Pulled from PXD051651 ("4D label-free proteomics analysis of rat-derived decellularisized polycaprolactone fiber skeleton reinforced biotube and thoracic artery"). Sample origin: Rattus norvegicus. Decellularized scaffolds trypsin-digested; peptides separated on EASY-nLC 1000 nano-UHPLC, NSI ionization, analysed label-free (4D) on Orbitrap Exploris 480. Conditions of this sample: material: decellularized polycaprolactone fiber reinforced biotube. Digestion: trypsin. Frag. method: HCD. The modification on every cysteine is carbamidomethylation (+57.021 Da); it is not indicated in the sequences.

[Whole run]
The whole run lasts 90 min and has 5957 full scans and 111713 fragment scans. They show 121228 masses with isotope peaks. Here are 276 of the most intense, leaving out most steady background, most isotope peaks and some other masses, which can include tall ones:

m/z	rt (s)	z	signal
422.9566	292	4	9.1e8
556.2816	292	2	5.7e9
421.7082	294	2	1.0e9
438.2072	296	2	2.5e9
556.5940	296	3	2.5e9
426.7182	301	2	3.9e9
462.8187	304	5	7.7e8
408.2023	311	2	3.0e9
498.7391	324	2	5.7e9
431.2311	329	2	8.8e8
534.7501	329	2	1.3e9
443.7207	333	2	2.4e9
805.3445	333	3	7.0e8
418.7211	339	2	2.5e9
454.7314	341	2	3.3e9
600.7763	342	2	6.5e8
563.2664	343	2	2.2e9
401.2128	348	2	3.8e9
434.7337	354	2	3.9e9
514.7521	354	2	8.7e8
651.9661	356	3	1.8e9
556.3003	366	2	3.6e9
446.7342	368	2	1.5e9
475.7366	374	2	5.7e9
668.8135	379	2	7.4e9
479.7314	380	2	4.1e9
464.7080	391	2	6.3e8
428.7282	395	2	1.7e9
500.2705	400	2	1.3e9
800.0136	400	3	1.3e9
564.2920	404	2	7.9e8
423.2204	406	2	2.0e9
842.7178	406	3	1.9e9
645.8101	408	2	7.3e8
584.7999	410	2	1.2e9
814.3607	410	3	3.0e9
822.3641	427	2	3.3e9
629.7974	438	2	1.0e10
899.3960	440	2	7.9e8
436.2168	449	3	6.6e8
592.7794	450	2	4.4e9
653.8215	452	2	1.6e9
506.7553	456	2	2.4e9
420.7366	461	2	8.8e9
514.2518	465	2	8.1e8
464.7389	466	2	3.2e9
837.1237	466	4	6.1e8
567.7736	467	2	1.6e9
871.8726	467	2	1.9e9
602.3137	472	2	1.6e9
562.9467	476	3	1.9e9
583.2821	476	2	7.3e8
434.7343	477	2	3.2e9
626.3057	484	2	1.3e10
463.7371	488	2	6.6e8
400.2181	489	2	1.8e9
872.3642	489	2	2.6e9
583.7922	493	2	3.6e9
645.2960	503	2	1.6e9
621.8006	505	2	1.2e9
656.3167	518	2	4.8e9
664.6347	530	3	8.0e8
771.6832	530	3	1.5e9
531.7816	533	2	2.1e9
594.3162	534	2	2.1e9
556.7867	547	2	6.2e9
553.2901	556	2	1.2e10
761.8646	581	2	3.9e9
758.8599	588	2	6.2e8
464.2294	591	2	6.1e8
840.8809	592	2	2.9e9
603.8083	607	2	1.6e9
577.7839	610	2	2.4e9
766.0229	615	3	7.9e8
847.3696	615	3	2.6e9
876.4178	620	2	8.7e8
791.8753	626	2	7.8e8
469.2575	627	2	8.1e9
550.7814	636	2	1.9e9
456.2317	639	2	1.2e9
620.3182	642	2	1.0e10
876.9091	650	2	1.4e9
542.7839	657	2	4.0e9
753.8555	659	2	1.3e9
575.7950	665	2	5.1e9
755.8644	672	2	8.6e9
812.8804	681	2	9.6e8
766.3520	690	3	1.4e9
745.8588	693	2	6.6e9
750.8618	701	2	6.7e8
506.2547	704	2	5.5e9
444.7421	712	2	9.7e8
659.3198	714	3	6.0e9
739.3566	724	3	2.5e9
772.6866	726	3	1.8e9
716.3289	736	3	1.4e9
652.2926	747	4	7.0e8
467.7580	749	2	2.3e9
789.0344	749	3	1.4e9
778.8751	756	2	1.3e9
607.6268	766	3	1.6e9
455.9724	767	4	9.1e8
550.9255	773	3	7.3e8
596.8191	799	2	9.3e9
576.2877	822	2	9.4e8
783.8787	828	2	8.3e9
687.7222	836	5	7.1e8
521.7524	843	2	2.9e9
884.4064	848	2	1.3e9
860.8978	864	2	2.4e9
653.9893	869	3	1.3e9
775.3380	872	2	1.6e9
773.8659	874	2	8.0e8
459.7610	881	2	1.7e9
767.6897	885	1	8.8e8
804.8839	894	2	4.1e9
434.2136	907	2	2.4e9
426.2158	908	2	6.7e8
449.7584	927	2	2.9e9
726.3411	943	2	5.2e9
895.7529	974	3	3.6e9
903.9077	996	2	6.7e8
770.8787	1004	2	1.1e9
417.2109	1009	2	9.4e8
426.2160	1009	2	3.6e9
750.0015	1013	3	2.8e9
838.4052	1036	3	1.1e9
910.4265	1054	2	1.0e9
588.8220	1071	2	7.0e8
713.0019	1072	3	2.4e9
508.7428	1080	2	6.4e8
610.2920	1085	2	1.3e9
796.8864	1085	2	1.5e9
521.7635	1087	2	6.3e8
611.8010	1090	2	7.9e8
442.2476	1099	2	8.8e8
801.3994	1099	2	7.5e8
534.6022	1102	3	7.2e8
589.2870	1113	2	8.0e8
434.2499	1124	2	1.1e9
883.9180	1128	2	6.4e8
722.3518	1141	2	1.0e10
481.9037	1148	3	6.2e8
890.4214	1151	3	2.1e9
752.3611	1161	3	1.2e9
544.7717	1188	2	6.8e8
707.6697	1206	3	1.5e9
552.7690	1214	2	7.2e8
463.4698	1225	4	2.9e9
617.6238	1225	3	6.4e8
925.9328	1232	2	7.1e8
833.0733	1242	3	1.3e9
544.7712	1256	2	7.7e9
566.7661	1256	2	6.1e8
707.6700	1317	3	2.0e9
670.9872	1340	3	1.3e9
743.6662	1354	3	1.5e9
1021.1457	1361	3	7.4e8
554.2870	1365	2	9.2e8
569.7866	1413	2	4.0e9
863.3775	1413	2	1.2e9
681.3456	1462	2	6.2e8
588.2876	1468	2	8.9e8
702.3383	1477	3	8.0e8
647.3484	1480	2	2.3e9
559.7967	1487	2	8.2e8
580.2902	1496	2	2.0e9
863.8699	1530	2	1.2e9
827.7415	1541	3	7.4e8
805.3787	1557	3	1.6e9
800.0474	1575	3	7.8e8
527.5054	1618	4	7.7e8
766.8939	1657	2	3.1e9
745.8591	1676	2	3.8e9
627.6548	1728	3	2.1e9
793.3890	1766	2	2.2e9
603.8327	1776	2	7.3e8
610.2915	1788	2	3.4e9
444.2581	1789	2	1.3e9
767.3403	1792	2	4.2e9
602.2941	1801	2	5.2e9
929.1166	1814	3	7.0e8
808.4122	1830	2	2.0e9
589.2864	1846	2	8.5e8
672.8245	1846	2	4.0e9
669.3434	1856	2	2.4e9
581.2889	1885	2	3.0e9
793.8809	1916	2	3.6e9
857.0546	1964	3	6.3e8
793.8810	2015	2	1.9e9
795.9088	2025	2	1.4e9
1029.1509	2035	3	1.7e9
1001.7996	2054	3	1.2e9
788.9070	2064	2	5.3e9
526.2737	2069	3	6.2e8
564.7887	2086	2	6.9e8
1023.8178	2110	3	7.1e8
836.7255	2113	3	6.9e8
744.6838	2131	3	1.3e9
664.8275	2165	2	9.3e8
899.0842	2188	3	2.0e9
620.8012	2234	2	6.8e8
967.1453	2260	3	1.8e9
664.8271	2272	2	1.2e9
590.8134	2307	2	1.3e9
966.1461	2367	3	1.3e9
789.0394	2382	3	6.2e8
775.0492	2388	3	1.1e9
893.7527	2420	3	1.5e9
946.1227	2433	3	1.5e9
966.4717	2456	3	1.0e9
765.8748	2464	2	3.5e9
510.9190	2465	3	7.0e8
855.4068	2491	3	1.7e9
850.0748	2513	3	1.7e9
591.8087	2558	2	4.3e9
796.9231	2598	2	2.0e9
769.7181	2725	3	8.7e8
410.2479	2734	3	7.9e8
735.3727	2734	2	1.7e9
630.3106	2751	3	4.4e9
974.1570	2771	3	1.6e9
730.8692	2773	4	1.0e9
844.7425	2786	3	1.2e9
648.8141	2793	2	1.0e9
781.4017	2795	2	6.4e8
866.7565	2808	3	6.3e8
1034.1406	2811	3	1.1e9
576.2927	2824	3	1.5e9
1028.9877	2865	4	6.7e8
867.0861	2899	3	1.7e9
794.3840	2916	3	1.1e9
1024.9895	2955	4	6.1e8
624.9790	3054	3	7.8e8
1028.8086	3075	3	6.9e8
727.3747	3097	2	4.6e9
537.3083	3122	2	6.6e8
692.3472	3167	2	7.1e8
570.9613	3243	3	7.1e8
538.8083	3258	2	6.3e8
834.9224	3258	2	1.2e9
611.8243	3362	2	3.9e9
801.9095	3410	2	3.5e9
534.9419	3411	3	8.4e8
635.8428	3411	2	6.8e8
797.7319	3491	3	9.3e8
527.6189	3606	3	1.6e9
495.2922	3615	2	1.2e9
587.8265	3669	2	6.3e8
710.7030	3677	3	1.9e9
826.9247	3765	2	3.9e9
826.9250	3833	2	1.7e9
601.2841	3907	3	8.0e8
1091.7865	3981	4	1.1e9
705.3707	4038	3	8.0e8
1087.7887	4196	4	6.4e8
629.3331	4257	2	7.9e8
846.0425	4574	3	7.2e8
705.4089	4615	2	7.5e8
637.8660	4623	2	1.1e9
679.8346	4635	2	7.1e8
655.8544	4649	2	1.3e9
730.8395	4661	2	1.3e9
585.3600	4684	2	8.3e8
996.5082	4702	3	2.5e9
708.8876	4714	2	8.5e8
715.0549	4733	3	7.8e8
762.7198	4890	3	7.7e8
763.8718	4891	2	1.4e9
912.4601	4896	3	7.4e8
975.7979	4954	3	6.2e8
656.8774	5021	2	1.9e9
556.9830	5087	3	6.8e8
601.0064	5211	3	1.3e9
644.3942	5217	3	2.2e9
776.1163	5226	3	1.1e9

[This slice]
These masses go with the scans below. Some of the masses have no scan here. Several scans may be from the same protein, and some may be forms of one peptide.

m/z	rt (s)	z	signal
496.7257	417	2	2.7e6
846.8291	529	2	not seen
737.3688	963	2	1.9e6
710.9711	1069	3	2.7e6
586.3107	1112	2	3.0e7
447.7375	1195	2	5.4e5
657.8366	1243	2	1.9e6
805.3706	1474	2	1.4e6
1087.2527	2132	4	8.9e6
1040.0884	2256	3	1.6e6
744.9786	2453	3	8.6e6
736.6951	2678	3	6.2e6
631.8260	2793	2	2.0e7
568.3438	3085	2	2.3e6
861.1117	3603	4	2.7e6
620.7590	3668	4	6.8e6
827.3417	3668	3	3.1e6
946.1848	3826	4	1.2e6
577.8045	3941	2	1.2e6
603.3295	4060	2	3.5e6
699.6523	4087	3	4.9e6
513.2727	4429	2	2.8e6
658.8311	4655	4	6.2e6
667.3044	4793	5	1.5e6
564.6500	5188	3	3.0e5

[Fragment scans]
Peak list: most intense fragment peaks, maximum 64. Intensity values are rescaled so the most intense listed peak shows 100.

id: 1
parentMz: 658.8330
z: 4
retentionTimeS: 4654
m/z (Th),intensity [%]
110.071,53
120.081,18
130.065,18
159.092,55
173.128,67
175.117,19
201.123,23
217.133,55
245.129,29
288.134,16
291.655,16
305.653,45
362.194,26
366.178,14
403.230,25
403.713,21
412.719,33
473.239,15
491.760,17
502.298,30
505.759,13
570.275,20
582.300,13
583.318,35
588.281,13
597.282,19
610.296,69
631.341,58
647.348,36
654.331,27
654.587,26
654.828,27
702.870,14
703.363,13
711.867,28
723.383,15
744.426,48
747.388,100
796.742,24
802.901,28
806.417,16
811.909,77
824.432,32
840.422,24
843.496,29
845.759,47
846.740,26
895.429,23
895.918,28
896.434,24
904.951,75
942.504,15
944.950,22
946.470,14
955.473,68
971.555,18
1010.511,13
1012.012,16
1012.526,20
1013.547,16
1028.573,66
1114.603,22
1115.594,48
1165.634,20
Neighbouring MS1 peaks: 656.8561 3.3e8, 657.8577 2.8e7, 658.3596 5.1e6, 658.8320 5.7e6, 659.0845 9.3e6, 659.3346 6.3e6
First choice: PFLDHLTWEAEGAHGQVLEVVER
Posterior probability: 99%
Peak identities:
747.388 y14^2
811.909 y15^2
904.951 y16^2
610.296 b5
955.473 y17^2
1028.573 y9
631.341 y5
217.133 a2
159.092 imm W
110.071 imm H
744.426 y6
845.759 y22^3
305.653 b5^2
647.348 y12^2
583.318 y10^2
412.719 b7^2
824.432 b7
502.298 y4
843.496 y7
245.129 b2
711.867 y13^2
802.901 y15-H2O^2
654.331 precursor-H2O^4
654.587 precursor-H2O^4 isotope
362.194 b6^2
403.230 y3
796.742 y21^3
896.434 y16-NH3^2
944.950 b17^2
403.713 b7-H2O^2
1165.634 y10
570.275 b9^2
597.282 b16^3
175.117 y1
971.555 y8
120.081 imm F
806.417 b7-H2O
1012.012 y18^2
288.134 int. TW
473.239 b4
723.383 b6
366.178 int. LDH
946.470 y17-H2O^2
702.870 y13-H2O^2
505.759 b8^2
582.300 a5
703.363 y13-NH3^2
1010.511 b8

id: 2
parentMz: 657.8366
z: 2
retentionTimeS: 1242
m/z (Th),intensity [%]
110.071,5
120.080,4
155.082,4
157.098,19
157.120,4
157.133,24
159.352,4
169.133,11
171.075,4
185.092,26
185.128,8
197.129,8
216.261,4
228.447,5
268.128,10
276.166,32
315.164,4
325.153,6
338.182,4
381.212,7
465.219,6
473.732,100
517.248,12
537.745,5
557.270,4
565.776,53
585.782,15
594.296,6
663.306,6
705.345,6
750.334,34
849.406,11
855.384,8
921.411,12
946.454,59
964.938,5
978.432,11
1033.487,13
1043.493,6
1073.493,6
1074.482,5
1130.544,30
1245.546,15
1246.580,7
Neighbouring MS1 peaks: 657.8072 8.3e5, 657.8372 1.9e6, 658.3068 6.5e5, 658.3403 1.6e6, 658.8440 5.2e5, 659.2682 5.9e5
First choice: AIPSPVSNSADTR
Posterior probability: 99%
Peak identities:
473.732 y9^2
946.454 y9
565.776 y11^2
750.334 y7
276.166 y2
1130.544 y11
185.092 int. PS
157.133 a2
157.098 int. PS-CO
1033.487 y10
517.248 y10^2
849.406 y8
169.133 int. PV-CO
185.128 b2
197.129 int. PV
381.212 int. PSPV
465.219 y9-NH3^2
663.306 y6

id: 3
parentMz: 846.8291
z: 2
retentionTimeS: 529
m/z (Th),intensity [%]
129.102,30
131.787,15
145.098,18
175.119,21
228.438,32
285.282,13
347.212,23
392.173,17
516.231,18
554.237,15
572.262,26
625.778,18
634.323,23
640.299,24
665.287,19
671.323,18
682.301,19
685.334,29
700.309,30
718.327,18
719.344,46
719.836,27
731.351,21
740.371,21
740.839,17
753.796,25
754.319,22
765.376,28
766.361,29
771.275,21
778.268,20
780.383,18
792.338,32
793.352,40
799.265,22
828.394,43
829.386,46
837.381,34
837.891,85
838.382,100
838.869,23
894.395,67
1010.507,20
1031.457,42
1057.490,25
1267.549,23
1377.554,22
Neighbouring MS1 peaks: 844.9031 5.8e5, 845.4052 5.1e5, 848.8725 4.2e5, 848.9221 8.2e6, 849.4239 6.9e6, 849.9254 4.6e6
First choice: ADECDAHTGACLGCR
Posterior probability: 99%
Peak identities:
894.395 y8
1031.457 y9
793.352 y7
753.796 y13^2
799.265 b7
1377.554 y12
771.275 a7
175.119 y1
665.287 y5
516.231 y9^2
392.173 y3

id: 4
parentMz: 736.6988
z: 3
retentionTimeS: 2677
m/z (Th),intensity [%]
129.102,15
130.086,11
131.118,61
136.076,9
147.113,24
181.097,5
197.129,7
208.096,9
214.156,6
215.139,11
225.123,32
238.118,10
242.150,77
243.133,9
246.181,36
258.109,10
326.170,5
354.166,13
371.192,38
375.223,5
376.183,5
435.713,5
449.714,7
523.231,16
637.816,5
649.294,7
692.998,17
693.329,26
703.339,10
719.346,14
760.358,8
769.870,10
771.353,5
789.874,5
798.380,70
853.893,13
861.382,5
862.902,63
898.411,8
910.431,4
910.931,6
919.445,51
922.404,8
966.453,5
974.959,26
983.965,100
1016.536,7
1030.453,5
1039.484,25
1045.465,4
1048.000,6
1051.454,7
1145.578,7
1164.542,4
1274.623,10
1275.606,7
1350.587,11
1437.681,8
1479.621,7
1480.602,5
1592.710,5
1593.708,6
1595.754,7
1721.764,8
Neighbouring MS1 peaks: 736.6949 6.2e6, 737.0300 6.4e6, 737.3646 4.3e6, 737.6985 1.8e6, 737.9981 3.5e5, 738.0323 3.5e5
First choice: LQELEGTYEENERELEVK
Posterior probability: 90%
Peak identities:
983.965 y16^2
242.150 b2
798.380 y13^2
862.902 y14^2
919.445 y15^2
371.192 b3
246.181 y2
225.123 b2-NH3
974.959 y16-H2O^2
1039.484 y17-NH3^2
147.113 y1
129.102 y1-H2O
719.346 y11^2
853.893 y14-H2O^2
354.166 b3-NH3
130.086 y1-NH3
215.139 int. EL-CO
769.870 y12^2
258.109 int. QE
1274.623 y10
136.076 imm Y
243.133 int. EL
1437.681 y11
1145.578 y9
1016.536 y8
1595.754 y13
214.156 a2
1048.000 y17^2
910.931 y15-NH3^2
637.816 y10^2
789.874 y13-NH3^2
375.223 y3
910.431 y15-H2O^2

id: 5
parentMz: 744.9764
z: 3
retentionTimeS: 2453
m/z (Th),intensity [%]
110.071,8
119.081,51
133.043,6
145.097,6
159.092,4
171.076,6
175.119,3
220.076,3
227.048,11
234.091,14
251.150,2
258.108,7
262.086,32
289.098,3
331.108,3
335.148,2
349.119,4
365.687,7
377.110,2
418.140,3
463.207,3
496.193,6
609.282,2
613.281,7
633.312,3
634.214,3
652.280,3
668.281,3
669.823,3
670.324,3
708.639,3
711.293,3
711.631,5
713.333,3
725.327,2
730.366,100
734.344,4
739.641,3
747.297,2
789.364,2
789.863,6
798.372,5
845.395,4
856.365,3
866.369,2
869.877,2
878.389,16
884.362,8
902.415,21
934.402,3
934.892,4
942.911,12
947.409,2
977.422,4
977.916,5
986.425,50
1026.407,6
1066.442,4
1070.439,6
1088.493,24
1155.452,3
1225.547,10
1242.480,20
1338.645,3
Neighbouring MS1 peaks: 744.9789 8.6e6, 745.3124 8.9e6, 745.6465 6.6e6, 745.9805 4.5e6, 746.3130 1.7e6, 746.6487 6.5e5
First choice: TCSECQELHWGDPGLQCR
Posterior probability: 99%
Peak identities:
730.366 y6
986.425 y16^2
262.086 b2
1088.493 y9
902.415 y8
878.389 y14^2
234.091 a2
942.911 y15^2
1225.547 y10
110.071 imm H
613.281 y10^2
258.108 int. QE
365.687 y6^2
133.043 imm C(cam)
789.863 y13-NH3^2
496.193 int. HWGD
977.916 y16-NH3^2
711.631 y17^3 isotope
798.372 y13^2
159.092 imm W
845.395 y7
349.119 b3
734.344 y12^2
977.422 y16-H2O^2
1066.442 y17^2
670.324 y11^2 isotope
711.293 y17^3
633.312 y5
669.823 y11^2
1338.645 y11
175.119 y1
463.207 y3
934.402 y15-NH3^2
289.098 int. CQ
331.108 b3-H2O
418.140 int. ECQ
251.150 int. LH
335.148 y2
869.877 y14-NH3^2
789.364 y13-H2O^2
377.110 int. CSE

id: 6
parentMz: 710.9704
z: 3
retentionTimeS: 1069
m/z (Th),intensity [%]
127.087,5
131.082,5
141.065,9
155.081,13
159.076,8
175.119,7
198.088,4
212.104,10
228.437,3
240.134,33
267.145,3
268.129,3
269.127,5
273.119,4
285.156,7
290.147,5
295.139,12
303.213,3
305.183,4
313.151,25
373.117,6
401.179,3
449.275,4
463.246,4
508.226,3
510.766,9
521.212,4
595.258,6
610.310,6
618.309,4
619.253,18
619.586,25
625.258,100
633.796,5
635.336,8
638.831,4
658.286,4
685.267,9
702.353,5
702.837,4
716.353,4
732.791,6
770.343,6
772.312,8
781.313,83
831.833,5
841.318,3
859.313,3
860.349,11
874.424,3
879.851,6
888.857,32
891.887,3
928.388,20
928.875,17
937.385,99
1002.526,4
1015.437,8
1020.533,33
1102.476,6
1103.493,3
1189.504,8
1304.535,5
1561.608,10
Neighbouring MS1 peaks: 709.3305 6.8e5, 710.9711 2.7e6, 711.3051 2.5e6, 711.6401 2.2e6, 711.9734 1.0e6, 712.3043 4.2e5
First choice: GTVPGGTPCDSSSGTCFCKR
Posterior probability: 99%
Peak identities:
625.258 y17^3
937.385 y17^2
781.313 y13^2
240.134 b3-H2O
888.857 y16^2
313.151 int. PGGT
928.388 y17-H2O^2
928.875 y17-NH3^2
155.081 int. PG
860.349 y15^2
212.104 int. PGG
1561.608 y13
141.065 b2-H2O
1189.504 y10
159.076 b2
1015.437 y8
772.312 y13-H2O^2
175.119 y1
595.258 y10^2
770.343 y5
610.310 y4
879.851 y16-H2O^2
732.791 y12^2
1102.476 y9
373.117 int. PCD
131.082 a2
831.833 y14^2
127.087 int. PG-CO
1304.535 y11
658.286 y18^3
463.246 y3
303.213 y2
508.226 y8^2

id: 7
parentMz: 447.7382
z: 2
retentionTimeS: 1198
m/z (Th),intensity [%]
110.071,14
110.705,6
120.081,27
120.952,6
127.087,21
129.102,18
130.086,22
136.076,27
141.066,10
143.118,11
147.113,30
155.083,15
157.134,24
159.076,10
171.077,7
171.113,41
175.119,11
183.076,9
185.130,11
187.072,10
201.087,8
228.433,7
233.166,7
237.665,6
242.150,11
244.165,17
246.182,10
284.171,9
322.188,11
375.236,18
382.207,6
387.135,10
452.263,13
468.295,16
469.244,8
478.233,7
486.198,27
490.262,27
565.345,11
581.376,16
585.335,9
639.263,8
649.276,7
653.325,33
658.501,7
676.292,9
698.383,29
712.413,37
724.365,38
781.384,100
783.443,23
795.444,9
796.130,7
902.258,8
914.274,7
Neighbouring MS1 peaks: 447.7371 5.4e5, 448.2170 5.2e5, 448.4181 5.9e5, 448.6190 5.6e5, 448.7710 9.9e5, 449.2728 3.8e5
First choice: LGAYDSIR
Posterior probability: 99%
Peak identities:
781.384 y7
171.113 b2
724.365 y6
653.325 y5
490.262 y4
136.076 imm Y
375.236 y3
143.118 a2
242.150 b3
175.119 y1

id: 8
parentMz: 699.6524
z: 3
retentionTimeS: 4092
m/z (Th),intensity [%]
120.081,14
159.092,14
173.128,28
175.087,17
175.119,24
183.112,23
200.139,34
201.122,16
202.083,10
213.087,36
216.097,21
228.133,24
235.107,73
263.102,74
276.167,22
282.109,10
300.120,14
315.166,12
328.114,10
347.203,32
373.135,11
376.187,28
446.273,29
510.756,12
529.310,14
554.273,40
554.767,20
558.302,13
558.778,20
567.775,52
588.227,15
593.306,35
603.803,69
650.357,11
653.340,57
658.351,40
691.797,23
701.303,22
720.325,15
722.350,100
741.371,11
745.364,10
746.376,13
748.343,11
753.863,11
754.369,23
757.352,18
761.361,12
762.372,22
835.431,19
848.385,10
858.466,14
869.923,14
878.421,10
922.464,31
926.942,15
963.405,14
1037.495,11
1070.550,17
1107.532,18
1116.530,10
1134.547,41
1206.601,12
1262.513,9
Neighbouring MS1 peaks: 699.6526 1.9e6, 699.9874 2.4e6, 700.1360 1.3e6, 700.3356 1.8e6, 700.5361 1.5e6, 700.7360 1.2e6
First choice: DFLSQEGADPDSIEM[+15.9949]VATR
Posterior probability: 99%
Peak identities:
722.350 y6
263.102 b2
235.107 a2
567.775 y10^2
1134.547 y10
658.351 y6-CH4SO
213.087 int. DP
593.306 y5
347.203 y3
922.464 y8
446.273 y4
376.187 b3
173.128 int. LS-CO
175.119 y1
183.112 int. LS-H2O
276.167 y2
216.097 int. SQ
558.778 y10-H2O^2
835.431 y7
1070.550 y10-CH4SO
201.122 int. LS
720.325 b6
858.466 y8-CH4SO
529.310 y5-CH4SO
963.405 b9
300.120 int. PDS
120.081 imm F
1037.495 y9
373.135 int. EGAD
282.109 int. PDS-H2O
328.114 int. DPD
1116.530 y10-H2O
848.385 b8
1262.513 b12

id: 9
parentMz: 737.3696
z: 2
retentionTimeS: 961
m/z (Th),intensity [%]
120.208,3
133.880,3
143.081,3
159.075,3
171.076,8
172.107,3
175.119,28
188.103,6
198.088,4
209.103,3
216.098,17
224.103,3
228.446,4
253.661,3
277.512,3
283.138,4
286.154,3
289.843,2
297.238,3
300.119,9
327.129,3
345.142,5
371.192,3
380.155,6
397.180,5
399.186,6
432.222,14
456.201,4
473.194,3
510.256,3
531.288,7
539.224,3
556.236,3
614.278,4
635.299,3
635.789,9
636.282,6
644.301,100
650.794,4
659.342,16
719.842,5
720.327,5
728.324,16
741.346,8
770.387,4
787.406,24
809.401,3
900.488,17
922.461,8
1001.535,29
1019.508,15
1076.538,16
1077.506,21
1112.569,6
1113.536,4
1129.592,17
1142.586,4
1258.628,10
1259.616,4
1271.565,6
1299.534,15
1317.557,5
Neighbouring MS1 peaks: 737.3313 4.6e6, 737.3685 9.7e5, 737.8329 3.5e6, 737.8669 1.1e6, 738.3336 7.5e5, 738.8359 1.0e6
First choice: NTEQTLQQVQER
Posterior probability: 99%
Peak identities:
1001.535 y8
175.119 y1
787.406 y6
900.488 y7
1129.592 y9
216.098 b2
659.342 y5
432.222 y3
1258.628 y10
531.288 y4
1112.569 y9-NH3
188.103 a2
345.142 b3
770.387 y6-NH3
198.088 b2-H2O
556.236 b5-H2O
327.129 b3-H2O
473.194 b4
286.154 y2-H2O

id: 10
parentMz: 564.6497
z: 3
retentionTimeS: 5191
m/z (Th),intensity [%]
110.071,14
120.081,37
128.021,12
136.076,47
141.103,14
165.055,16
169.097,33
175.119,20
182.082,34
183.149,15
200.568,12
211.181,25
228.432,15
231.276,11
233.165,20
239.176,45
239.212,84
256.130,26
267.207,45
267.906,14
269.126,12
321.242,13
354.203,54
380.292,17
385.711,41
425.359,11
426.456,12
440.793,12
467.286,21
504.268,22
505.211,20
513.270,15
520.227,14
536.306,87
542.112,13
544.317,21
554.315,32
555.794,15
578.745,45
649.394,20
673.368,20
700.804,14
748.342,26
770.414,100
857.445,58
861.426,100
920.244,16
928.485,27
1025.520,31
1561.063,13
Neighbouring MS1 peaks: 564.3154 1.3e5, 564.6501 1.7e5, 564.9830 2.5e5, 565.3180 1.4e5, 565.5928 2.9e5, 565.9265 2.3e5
First choice: [+26.0157]-VLDISIPASPEQIQR
Posterior probability: 85%
Peak identities:
770.414 y6
536.306 b5-H2O
857.445 y7
354.203 b3
239.176 b2
385.711 y6^2
169.097 int. PA
554.315 b5
928.485 y8
256.130 int. PAS
211.181 a2
504.268 y9-H2O^2
544.317 y4
467.286 b4
673.368 y5
649.394 b6-H2O
175.119 y1
513.270 y9^2
141.103 int. PA-CO

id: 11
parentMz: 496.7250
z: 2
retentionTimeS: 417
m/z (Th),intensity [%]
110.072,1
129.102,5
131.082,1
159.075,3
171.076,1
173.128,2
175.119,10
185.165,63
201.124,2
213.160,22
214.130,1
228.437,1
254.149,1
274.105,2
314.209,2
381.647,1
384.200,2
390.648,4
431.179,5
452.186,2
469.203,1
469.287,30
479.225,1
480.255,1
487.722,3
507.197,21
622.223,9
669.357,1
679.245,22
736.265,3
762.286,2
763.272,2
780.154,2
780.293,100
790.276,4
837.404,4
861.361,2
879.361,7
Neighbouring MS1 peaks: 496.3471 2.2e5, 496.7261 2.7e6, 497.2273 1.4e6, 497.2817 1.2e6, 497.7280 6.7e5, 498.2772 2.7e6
First choice: LVTGDGCDR
Posterior probability: 99%
Peak identities:
780.293 y7
185.165 a2
679.245 y6
213.160 b2
507.197 y4
175.119 y1
622.223 y5
879.361 y8
431.179 y8-H2O^2
390.648 y7^2
159.075 int. TG
487.722 precursor-H2O^2
763.272 y7-NH3
762.286 y7-H2O
201.124 int. VT
274.105 int. TGD
314.209 b3
173.128 int. VT-CO
131.082 int. TG-CO
381.647 y7-H2O^2

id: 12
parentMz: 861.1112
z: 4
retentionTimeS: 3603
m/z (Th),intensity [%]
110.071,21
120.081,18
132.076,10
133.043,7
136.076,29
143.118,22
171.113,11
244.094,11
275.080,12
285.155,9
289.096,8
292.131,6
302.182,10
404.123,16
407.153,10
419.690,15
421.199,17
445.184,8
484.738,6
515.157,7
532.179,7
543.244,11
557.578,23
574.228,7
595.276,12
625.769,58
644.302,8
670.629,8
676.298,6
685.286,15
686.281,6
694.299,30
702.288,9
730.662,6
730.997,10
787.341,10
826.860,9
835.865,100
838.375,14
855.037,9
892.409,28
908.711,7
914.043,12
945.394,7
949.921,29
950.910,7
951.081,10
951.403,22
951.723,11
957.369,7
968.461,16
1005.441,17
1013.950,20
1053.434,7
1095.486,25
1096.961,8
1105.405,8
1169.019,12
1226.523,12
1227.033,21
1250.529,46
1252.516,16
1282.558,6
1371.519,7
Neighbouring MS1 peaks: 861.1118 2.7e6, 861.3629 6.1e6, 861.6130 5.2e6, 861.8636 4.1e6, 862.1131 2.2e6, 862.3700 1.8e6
First choice: GLNCEQCQDFYQDLPWHPAEDGHTHACR
Posterior probability: 99%
Peak identities:
835.865 y14^2
625.769 y11^2
1250.529 y11
694.299 y12^2
136.076 imm Y
949.921 y16^2
892.409 y15^2
1095.486 y18^2
557.578 y14^3
143.118 a2
1227.033 y20^2 isotope
110.071 imm H
1013.950 y17^2
120.081 imm F
1005.441 y17-NH3^2
421.199 int. PWH
404.123 int. NCE
419.690 y7^2
685.286 y12-H2O^2
838.375 y7
1169.019 y19^2
1226.523 y20^2
275.080 int. NC
595.276 y15^3
914.043 y22^3
171.113 b2
543.244 y4
244.094 int. QD
407.153 int. YQD
787.341 y13^2
730.997 y18^3 isotope
285.155 b3
702.288 b6
826.860 y14-H2O^2
644.302 y5
1105.405 b9
445.184 b4
289.096 int. QC
133.043 imm C(cam)
574.228 b5
532.179 int. NCEQ
676.298 y17^3
730.662 y18^3
292.131 int. YQ

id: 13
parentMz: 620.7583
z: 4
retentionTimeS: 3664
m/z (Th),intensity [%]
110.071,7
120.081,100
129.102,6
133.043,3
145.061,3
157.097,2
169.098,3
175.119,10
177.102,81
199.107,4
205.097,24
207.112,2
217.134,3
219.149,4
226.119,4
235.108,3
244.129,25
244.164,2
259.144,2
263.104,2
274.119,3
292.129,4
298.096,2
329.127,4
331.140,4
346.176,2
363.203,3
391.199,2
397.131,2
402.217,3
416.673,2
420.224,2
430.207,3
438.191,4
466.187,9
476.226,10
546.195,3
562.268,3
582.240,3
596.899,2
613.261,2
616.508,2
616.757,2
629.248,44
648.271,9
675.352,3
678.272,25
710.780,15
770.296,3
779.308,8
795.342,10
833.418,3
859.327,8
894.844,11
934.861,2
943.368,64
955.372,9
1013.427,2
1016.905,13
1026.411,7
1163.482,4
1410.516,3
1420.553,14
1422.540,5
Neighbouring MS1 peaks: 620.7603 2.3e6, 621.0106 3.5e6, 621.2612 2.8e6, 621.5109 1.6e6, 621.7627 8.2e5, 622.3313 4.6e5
First choice: GFSGVFPACHPCHACFGDWDR
Posterior probability: 99%
Peak identities:
120.081 imm F
177.102 a2
943.368 y15^2
629.248 y15^3
244.129 int. SGV
678.272 y16^3
205.097 b2
710.780 y11^2
1420.553 y11
1016.905 y16^2
894.844 y14^2
476.226 y3
795.342 y6
175.119 y1
466.187 int. PACH
648.271 y5
955.372 y7
859.327 y13^2
779.308 y12^2
110.071 imm H
1026.411 y8
129.102 int. GV-CO
331.140 b4-H2O
292.129 b3
329.127 int. PAC
226.119 int. SGV-H2O
235.108 int. FS
582.240 y9^2
274.119 b3-H2O
133.043 imm C(cam)
430.207 b5-H2O
145.061 int. SG
169.098 int. PA
616.508 precursor-NH3^4
298.096 int. CH
616.757 precursor-NH3^4 isotope
391.199 int. FSGV
934.861 y15-NH3^2
596.899 y14^3
207.112 int. FS-CO
157.097 int. GV

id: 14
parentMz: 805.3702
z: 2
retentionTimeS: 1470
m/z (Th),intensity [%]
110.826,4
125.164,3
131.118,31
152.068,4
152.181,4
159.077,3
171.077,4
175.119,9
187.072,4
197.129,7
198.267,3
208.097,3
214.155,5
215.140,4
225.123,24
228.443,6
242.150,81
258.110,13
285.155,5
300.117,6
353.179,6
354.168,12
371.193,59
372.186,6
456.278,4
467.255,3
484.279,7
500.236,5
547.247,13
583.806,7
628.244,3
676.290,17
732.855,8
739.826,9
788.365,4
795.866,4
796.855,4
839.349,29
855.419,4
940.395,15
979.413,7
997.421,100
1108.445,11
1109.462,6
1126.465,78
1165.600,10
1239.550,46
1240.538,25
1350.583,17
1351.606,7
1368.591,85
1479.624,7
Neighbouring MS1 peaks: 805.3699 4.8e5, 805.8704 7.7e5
Against scan 4, this peptide measures about 598.35 Da lighter. The peaks in common include that scan's b2 and b3. Shifted by that mass: that scan's y10 to 676.290 (y5 here), y11 to 839.349 (y6 here), y13 to 997.421 (y8 here).
First choice: LQELEGTYEENER
Posterior probability: 99%
Peak identities:
997.421 y8
1368.591 y11
242.150 b2
1126.465 y9
371.193 b3
1239.550 y10
839.349 y6
225.123 b2-NH3
676.290 y5
1350.583 y11-H2O
940.395 y7
258.110 int. QE
547.247 y4
354.168 b3-NH3
1108.445 y9-H2O
739.826 y12-H2O^2
175.119 y1
979.413 y8-H2O
1479.624 y12-NH3
484.279 b4
353.179 b3-H2O
214.155 a2
500.236 int. QELE
796.855 precursor-NH3^2
456.278 a4
187.072 int. EG
467.255 b4-NH3
159.077 int. GT

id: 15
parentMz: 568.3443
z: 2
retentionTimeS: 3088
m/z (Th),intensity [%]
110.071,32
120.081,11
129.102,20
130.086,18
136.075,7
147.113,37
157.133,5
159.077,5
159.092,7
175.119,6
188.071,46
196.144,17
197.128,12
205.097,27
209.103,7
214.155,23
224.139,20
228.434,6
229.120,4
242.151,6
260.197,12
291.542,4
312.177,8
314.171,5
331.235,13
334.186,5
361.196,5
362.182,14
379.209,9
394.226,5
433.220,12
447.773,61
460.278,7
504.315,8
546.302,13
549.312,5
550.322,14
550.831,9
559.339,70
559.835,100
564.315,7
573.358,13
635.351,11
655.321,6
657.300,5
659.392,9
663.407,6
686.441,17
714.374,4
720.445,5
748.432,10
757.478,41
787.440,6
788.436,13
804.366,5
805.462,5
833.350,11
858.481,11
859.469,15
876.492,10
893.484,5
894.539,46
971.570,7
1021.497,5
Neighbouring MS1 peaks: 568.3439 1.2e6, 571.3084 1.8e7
First choice: QLHALLEALK
Posterior probability: 99%
Peak identities:
559.835 precursor-NH3^2
559.339 precursor-H2O^2
447.773 y8^2
894.539 y8
757.478 y7
147.113 y1
110.071 imm H
214.155 a2
224.139 b2-H2O
129.102 y1-H2O
130.086 y1-NH3
686.441 y6
859.469 b8-NH3
362.182 b3-NH3
331.235 y3
573.358 y5
788.436 b7-NH3
546.302 b5-NH3
260.197 y2
433.220 b4-NH3
858.481 b8-H2O
876.492 b8
379.209 b3
659.392 b6-NH3
504.315 y9^2
460.278 y4
209.103 int. HA
971.570 b9-H2O
242.151 b2
787.440 b7-H2O
805.462 b7
394.226 b7-H2O^2
361.196 b3-H2O
314.171 int. LEA

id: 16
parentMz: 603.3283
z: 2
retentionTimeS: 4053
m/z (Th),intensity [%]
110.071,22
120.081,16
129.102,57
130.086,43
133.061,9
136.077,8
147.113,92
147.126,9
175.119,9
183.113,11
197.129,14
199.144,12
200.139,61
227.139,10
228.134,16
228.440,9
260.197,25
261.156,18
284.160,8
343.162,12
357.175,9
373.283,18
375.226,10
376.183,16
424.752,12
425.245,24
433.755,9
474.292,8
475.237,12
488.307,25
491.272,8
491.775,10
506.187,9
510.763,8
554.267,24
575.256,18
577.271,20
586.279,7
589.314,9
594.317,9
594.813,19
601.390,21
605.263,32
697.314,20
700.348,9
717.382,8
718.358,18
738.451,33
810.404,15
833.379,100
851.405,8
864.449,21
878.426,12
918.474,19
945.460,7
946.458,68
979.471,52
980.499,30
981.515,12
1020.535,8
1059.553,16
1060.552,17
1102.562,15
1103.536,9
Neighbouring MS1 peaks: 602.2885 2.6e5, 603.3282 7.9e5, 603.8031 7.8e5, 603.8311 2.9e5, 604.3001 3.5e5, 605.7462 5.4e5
First choice: [-17.0265]-QLDQHLDILK
Posterior probability: 99%
Peak identities:
833.379 b7
147.113 y1
946.458 b8
129.102 y1-H2O
130.086 y1-NH3
738.451 y6
605.263 b5
488.307 y4
260.197 y2
425.245 y7-NH3^2
110.071 imm H
601.390 y5
577.271 a5
594.813 precursor-NH3^2
918.474 a8
718.358 b6
373.283 y3
1060.552 b9 isotope
1059.553 b9
197.129 a2
424.752 y7-H2O^2
357.175 int. LDQ
594.317 precursor-H2O^2
700.348 b6-H2O
433.755 y7^2
491.272 y8^2
Likely interfering peptide: NLDFQDVLDK, charge 2, m/z 603.80; its peaks: b2 228.134, b3 343.162, y3 375.226, y4 474.292, y6 717.382, y7 864.449, y8 979.471

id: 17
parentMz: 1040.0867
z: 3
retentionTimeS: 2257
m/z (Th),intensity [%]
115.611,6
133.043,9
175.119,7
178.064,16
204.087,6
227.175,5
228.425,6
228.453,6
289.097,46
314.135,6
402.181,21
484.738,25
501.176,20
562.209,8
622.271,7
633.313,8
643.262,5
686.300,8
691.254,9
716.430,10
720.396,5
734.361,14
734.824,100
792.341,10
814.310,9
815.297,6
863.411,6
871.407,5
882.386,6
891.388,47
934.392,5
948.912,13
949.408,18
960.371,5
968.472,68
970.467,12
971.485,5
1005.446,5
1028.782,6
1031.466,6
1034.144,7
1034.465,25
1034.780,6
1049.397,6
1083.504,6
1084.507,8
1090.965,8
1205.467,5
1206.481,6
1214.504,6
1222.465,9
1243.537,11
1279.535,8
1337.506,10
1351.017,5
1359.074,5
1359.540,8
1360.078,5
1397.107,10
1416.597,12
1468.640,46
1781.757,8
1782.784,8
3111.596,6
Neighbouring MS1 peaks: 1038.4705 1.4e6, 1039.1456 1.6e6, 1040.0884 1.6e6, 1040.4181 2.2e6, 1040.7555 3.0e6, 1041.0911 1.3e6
First choice: CQLCECSGNIDPTDPGACDPHTGQCLR
Posterior probability: 99%
Peak identities:
734.824 y13^2
968.472 y8
891.388 y16^2
1468.640 y13
289.097 b2
484.738 y8^2
402.181 b3
501.176 int. PGACD
949.408 y17^2 isotope
734.361 y6
948.912 y17^2
1243.537 y10
792.341 y14^2
1337.506 b11
133.043 a1
691.254 b5
1222.465 b10
1781.757 y16
633.313 y5
1084.507 y9 isotope
562.209 b4
1090.965 y20^2
686.300 y12^2
622.271 y10^2
175.119 y1
1214.504 y22^2
882.386 y16-H2O^2
1083.504 y9
314.135 int. DPT
1005.446 y18^2

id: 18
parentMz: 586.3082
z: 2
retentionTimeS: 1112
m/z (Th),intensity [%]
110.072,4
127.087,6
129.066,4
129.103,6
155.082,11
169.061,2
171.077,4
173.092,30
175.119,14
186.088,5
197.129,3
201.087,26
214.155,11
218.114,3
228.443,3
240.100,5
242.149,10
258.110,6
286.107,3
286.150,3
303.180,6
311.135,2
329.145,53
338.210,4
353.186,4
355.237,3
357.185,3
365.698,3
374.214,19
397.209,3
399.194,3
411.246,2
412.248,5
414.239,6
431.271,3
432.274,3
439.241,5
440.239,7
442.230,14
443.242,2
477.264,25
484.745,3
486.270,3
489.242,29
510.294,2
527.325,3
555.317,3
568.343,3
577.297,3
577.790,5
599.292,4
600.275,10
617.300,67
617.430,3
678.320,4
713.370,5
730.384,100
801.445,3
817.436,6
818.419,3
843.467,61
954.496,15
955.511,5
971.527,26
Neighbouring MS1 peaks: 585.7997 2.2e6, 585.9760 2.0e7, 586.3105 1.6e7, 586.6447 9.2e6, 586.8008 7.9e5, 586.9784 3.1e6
First choice: AEQLLQDAQR
Posterior probability: 99%
Peak identities:
730.384 y6
617.300 y5
843.467 y7
329.145 b3
173.092 a2
489.242 y4
971.527 y8
201.087 b2
477.264 y8-H2O^2
374.214 y3
954.496 y8-NH3
442.230 b4
175.119 y1
214.155 int. QL-CO
242.149 int. QL
600.275 y5-NH3
258.110 int. EQ
303.180 y2
240.100 int. EQ-H2O
577.790 precursor-NH3^2
599.292 y5-H2O
355.237 int. QLL
357.185 y3-NH3
577.297 precursor-H2O^2
486.270 y8^2
555.317 b5
365.698 y6^2
286.150 y2-NH3
311.135 b3-H2O

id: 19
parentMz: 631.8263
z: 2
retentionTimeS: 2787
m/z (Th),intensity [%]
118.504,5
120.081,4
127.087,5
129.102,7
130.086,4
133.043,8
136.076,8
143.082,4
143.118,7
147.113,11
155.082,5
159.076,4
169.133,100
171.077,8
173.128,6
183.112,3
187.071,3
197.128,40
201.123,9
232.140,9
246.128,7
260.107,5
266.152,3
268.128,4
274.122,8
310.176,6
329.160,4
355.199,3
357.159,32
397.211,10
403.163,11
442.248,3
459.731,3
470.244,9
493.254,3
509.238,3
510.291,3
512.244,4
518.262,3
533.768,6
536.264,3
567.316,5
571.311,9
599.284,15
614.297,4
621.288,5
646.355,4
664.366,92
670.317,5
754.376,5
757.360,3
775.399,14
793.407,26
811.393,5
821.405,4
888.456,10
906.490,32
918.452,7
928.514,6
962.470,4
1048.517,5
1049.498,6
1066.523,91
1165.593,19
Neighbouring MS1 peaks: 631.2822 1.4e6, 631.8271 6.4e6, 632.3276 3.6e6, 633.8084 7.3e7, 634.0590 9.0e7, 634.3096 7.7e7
First choice: PVCLEPGLSYK
Posterior probability: 99%
Peak identities:
169.133 a2
664.366 y6
1066.523 y9
197.128 b2
906.490 y8
357.159 b3
793.407 y7
1165.593 y10
599.284 b5
775.399 y7-H2O
147.113 y1
403.163 int. CLE
397.211 y3
470.244 b4
201.123 int. LS
133.043 imm C(cam)
274.122 int. CL
136.076 imm Y
129.102 y1-H2O
246.128 int. CL-CO
310.176 y2
1049.498 y9-NH3
533.768 y9^2
173.128 int. LS-CO
155.082 int. PG
127.087 int. PG-CO
1048.517 y9-H2O
260.107 int. VC
567.316 y5
130.086 y1-NH3
329.160 a3
646.355 y6-H2O
442.248 a4
183.112 int. LS-H2O
355.199 int. PGLS
510.291 y4
518.262 int. PGLSY

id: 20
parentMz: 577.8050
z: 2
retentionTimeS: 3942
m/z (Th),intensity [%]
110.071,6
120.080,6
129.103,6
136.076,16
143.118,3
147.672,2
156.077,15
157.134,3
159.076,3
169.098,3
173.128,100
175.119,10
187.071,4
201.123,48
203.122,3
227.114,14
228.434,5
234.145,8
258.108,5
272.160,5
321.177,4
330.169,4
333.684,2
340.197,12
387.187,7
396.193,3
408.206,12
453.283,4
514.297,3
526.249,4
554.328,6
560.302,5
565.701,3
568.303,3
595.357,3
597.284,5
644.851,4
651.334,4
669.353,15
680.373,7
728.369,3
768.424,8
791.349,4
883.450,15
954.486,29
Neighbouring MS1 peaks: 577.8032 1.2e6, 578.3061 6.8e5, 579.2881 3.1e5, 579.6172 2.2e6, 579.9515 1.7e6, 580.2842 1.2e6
First choice: SLADVDTILAH
Posterior probability: 99%
Peak identities:
173.128 a2
201.123 b2
954.486 y9
669.353 y6
156.077 y1
883.450 y8
227.114 y2
340.197 y3
768.424 y7
387.187 b4
110.071 imm H
554.328 y5
272.160 b3
187.071 int. AD
453.283 y4
159.076 int. AD-CO

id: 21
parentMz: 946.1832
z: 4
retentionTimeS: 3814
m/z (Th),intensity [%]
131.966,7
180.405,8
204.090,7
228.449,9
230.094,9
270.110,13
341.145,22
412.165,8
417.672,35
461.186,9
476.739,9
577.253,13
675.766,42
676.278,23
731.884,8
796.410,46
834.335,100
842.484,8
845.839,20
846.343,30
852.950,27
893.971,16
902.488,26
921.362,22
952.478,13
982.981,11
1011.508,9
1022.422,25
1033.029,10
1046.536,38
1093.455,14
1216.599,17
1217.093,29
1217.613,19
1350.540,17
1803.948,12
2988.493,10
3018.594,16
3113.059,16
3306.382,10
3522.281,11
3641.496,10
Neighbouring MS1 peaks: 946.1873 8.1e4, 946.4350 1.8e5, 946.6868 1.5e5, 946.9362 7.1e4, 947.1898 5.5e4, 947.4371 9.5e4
First choice: LSTHTHTLSLTGVNELVCGAPGDAPCATSPCGGAGCR
Posterior probability: 90%
Peak identities:
834.335 y8
796.410 b15^2
675.766 y13^2
1046.536 b20^2
417.672 y8^2
846.343 y17^2 isotope
1217.093 b24^2 isotope
852.950 b16^2
902.488 b17^2
1022.422 y10
921.362 y9
341.145 int. APGD
845.839 y17^2
1350.540 y13
1216.599 b24^2
893.971 b17-NH3^2
1093.455 y11
270.110 int. PGD
577.253 y6
1803.948 b17
461.186 y9^2
731.884 b14^2

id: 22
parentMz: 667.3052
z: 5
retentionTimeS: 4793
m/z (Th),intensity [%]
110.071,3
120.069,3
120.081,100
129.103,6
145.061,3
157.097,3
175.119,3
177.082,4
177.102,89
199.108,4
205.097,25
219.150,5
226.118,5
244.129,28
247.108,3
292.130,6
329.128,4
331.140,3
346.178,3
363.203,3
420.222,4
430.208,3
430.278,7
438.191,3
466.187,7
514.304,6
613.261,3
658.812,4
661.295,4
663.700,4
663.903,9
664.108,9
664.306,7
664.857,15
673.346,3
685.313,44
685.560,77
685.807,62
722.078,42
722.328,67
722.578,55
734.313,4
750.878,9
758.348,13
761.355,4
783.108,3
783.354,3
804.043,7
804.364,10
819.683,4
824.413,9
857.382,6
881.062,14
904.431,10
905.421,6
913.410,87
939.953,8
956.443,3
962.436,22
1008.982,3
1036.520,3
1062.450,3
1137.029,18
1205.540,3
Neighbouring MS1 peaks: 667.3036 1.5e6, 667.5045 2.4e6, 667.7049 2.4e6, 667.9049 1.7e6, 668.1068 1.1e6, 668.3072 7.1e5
Compared with scan 13, the neutral mass is about 852.49 Da heavier. Recurring here: that scan's b2, b3 and y1. Shifted by that mass, divided by the ion's charge: scan 13's y11^2 to 1137.029 (y19^2 here), y12^2 to 1205.540 (y20^2 here), y14^3 to 881.062 (y22^3 here), y15^3 to 913.410 (y23^3 here), y16^3 to 962.436 (y24^3 here).
First choice: GFSGVFPACHPCHACFGDWDRVVQDLAAR
Posterior probability: 99%
Peak identities:
120.081 imm F
177.102 a2
913.410 y23^3
244.129 int. SGV
205.097 b2
962.436 y24^3
1137.029 y19^2
664.857 y11^2
881.062 y22^3
758.348 y19^3
904.431 y15^2
824.413 y14^2
664.108 precursor-NH3^5 isotope
750.878 y13^2
663.903 precursor-NH3^5
939.953 y16^2
466.187 int. PACH
430.278 y4
664.306 precursor-NH3^5 2nd isotope
804.043 y20^3
129.103 int. GV-CO
514.304 y9^2
857.382 y21^3
292.130 b3
226.118 int. SGV-H2O
329.128 int. PAC
663.700 precursor-H2O^5
175.119 y1
430.208 b5-H2O
110.071 imm H
331.140 b4-H2O
1205.540 y20^2
157.097 int. GV
145.061 int. SG

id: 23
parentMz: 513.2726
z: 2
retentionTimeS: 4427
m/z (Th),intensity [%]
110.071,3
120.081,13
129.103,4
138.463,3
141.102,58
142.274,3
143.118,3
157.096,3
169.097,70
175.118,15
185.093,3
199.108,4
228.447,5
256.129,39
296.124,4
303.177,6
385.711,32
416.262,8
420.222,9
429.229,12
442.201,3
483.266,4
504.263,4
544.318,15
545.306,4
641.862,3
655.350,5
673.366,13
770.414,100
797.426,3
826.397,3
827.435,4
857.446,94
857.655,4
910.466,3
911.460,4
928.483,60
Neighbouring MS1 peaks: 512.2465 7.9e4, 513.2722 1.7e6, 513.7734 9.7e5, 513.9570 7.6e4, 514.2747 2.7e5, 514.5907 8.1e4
Relative to scan 10, the neutral mass is about 666.40 Da lighter. The peaks in common include that scan's y1, y4, y5, y6, y6^2, y7 and y8.
First choice: PASPEQIQR
Posterior probability: 99%
Peak identities:
770.414 y6
857.446 y7
169.097 b2
928.483 y8
141.102 a2
256.129 b3
385.711 y6^2
544.318 y4
175.118 y1
673.366 y5
429.229 y7^2
420.222 y7-H2O^2
416.262 y3
303.177 y2
655.350 y5-H2O
911.460 y8-NH3
504.263 precursor-H2O^2
185.093 int. SP
910.466 y8-H2O
157.096 int. SP-CO

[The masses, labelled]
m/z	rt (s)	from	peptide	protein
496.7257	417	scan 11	LVTGDGCDR	Lamb2
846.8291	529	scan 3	ADECDAHTGACLGCR	Lamb2
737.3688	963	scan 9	NTEQTLQQVQER	Lamb2
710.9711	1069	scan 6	GTVPGGTPCDSSSGTCFCKR	Lamb2
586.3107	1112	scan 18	AEQLLQDAQR	Lamb2
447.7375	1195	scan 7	LGAYDSIR	Lamb2
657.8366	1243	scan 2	AIPSPVSNSADTR	Lamb2
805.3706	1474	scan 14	LQELEGTYEENER	Lamb2
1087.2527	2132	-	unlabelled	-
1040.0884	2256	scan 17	CQLCECSGNIDPTDPGACDPHTGQCLR	Lamb2
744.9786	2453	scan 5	TCSECQELHWGDPGLQCR	Lamb2
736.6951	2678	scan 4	LQELEGTYEENERELEVK	Lamb2
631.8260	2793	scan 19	PVCLEPGLSYK	Lamb2
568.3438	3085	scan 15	QLHALLEALK	Lamb2
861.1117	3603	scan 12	GLNCEQCQDFYQDLPWHPAEDGHTHACR	Lamb2
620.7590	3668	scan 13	GFSGVFPACHPCHACFGDWDR	Lamb2
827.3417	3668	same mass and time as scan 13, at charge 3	GFSGVFPACHPCHACFGDWDR	Lamb2
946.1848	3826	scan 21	LSTHTHTLSLTGVNELVCGAPGDAPCATSPCGGAGCR	Lamb2
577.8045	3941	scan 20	SLADVDTILAH	Lamb2
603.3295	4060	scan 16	[-17.0265]-QLDQHLDILK	Lamb2
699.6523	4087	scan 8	DFLSQEGADPDSIEM[+15.9949]VATR	Lamb2
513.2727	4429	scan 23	PASPEQIQR	Lamb2
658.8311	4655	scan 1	PFLDHLTWEAEGAHGQVLEVVER	Lamb2
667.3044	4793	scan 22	GFSGVFPACHPCHACFGDWDRVVQDLAAR	Lamb2
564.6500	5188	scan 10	[+26.0157]-VLDISIPASPEQIQR	Lamb2

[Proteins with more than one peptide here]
- Scans 1, 2, 3, 4, 5, 6, 7, 8, 9, 10, 11, 12, 13, 14, 15, 16, 17, 18, 19, 20, 21, 22 and 23: 23 peptides of Laminin subunit beta-2 (Lamb2, P15800). These scans cover residues 321-348, 479-507, 565-587, 683-693, 886-900, 986-1012, 1127-1144, 1182-1210, 1316-1325, 1330-1337, 1356-1368, 1396-1432, 1524-1557, 1568-1578, 1586-1595, 1637-1648, 1665-1674 and 1755-1772 of its 1801 residues.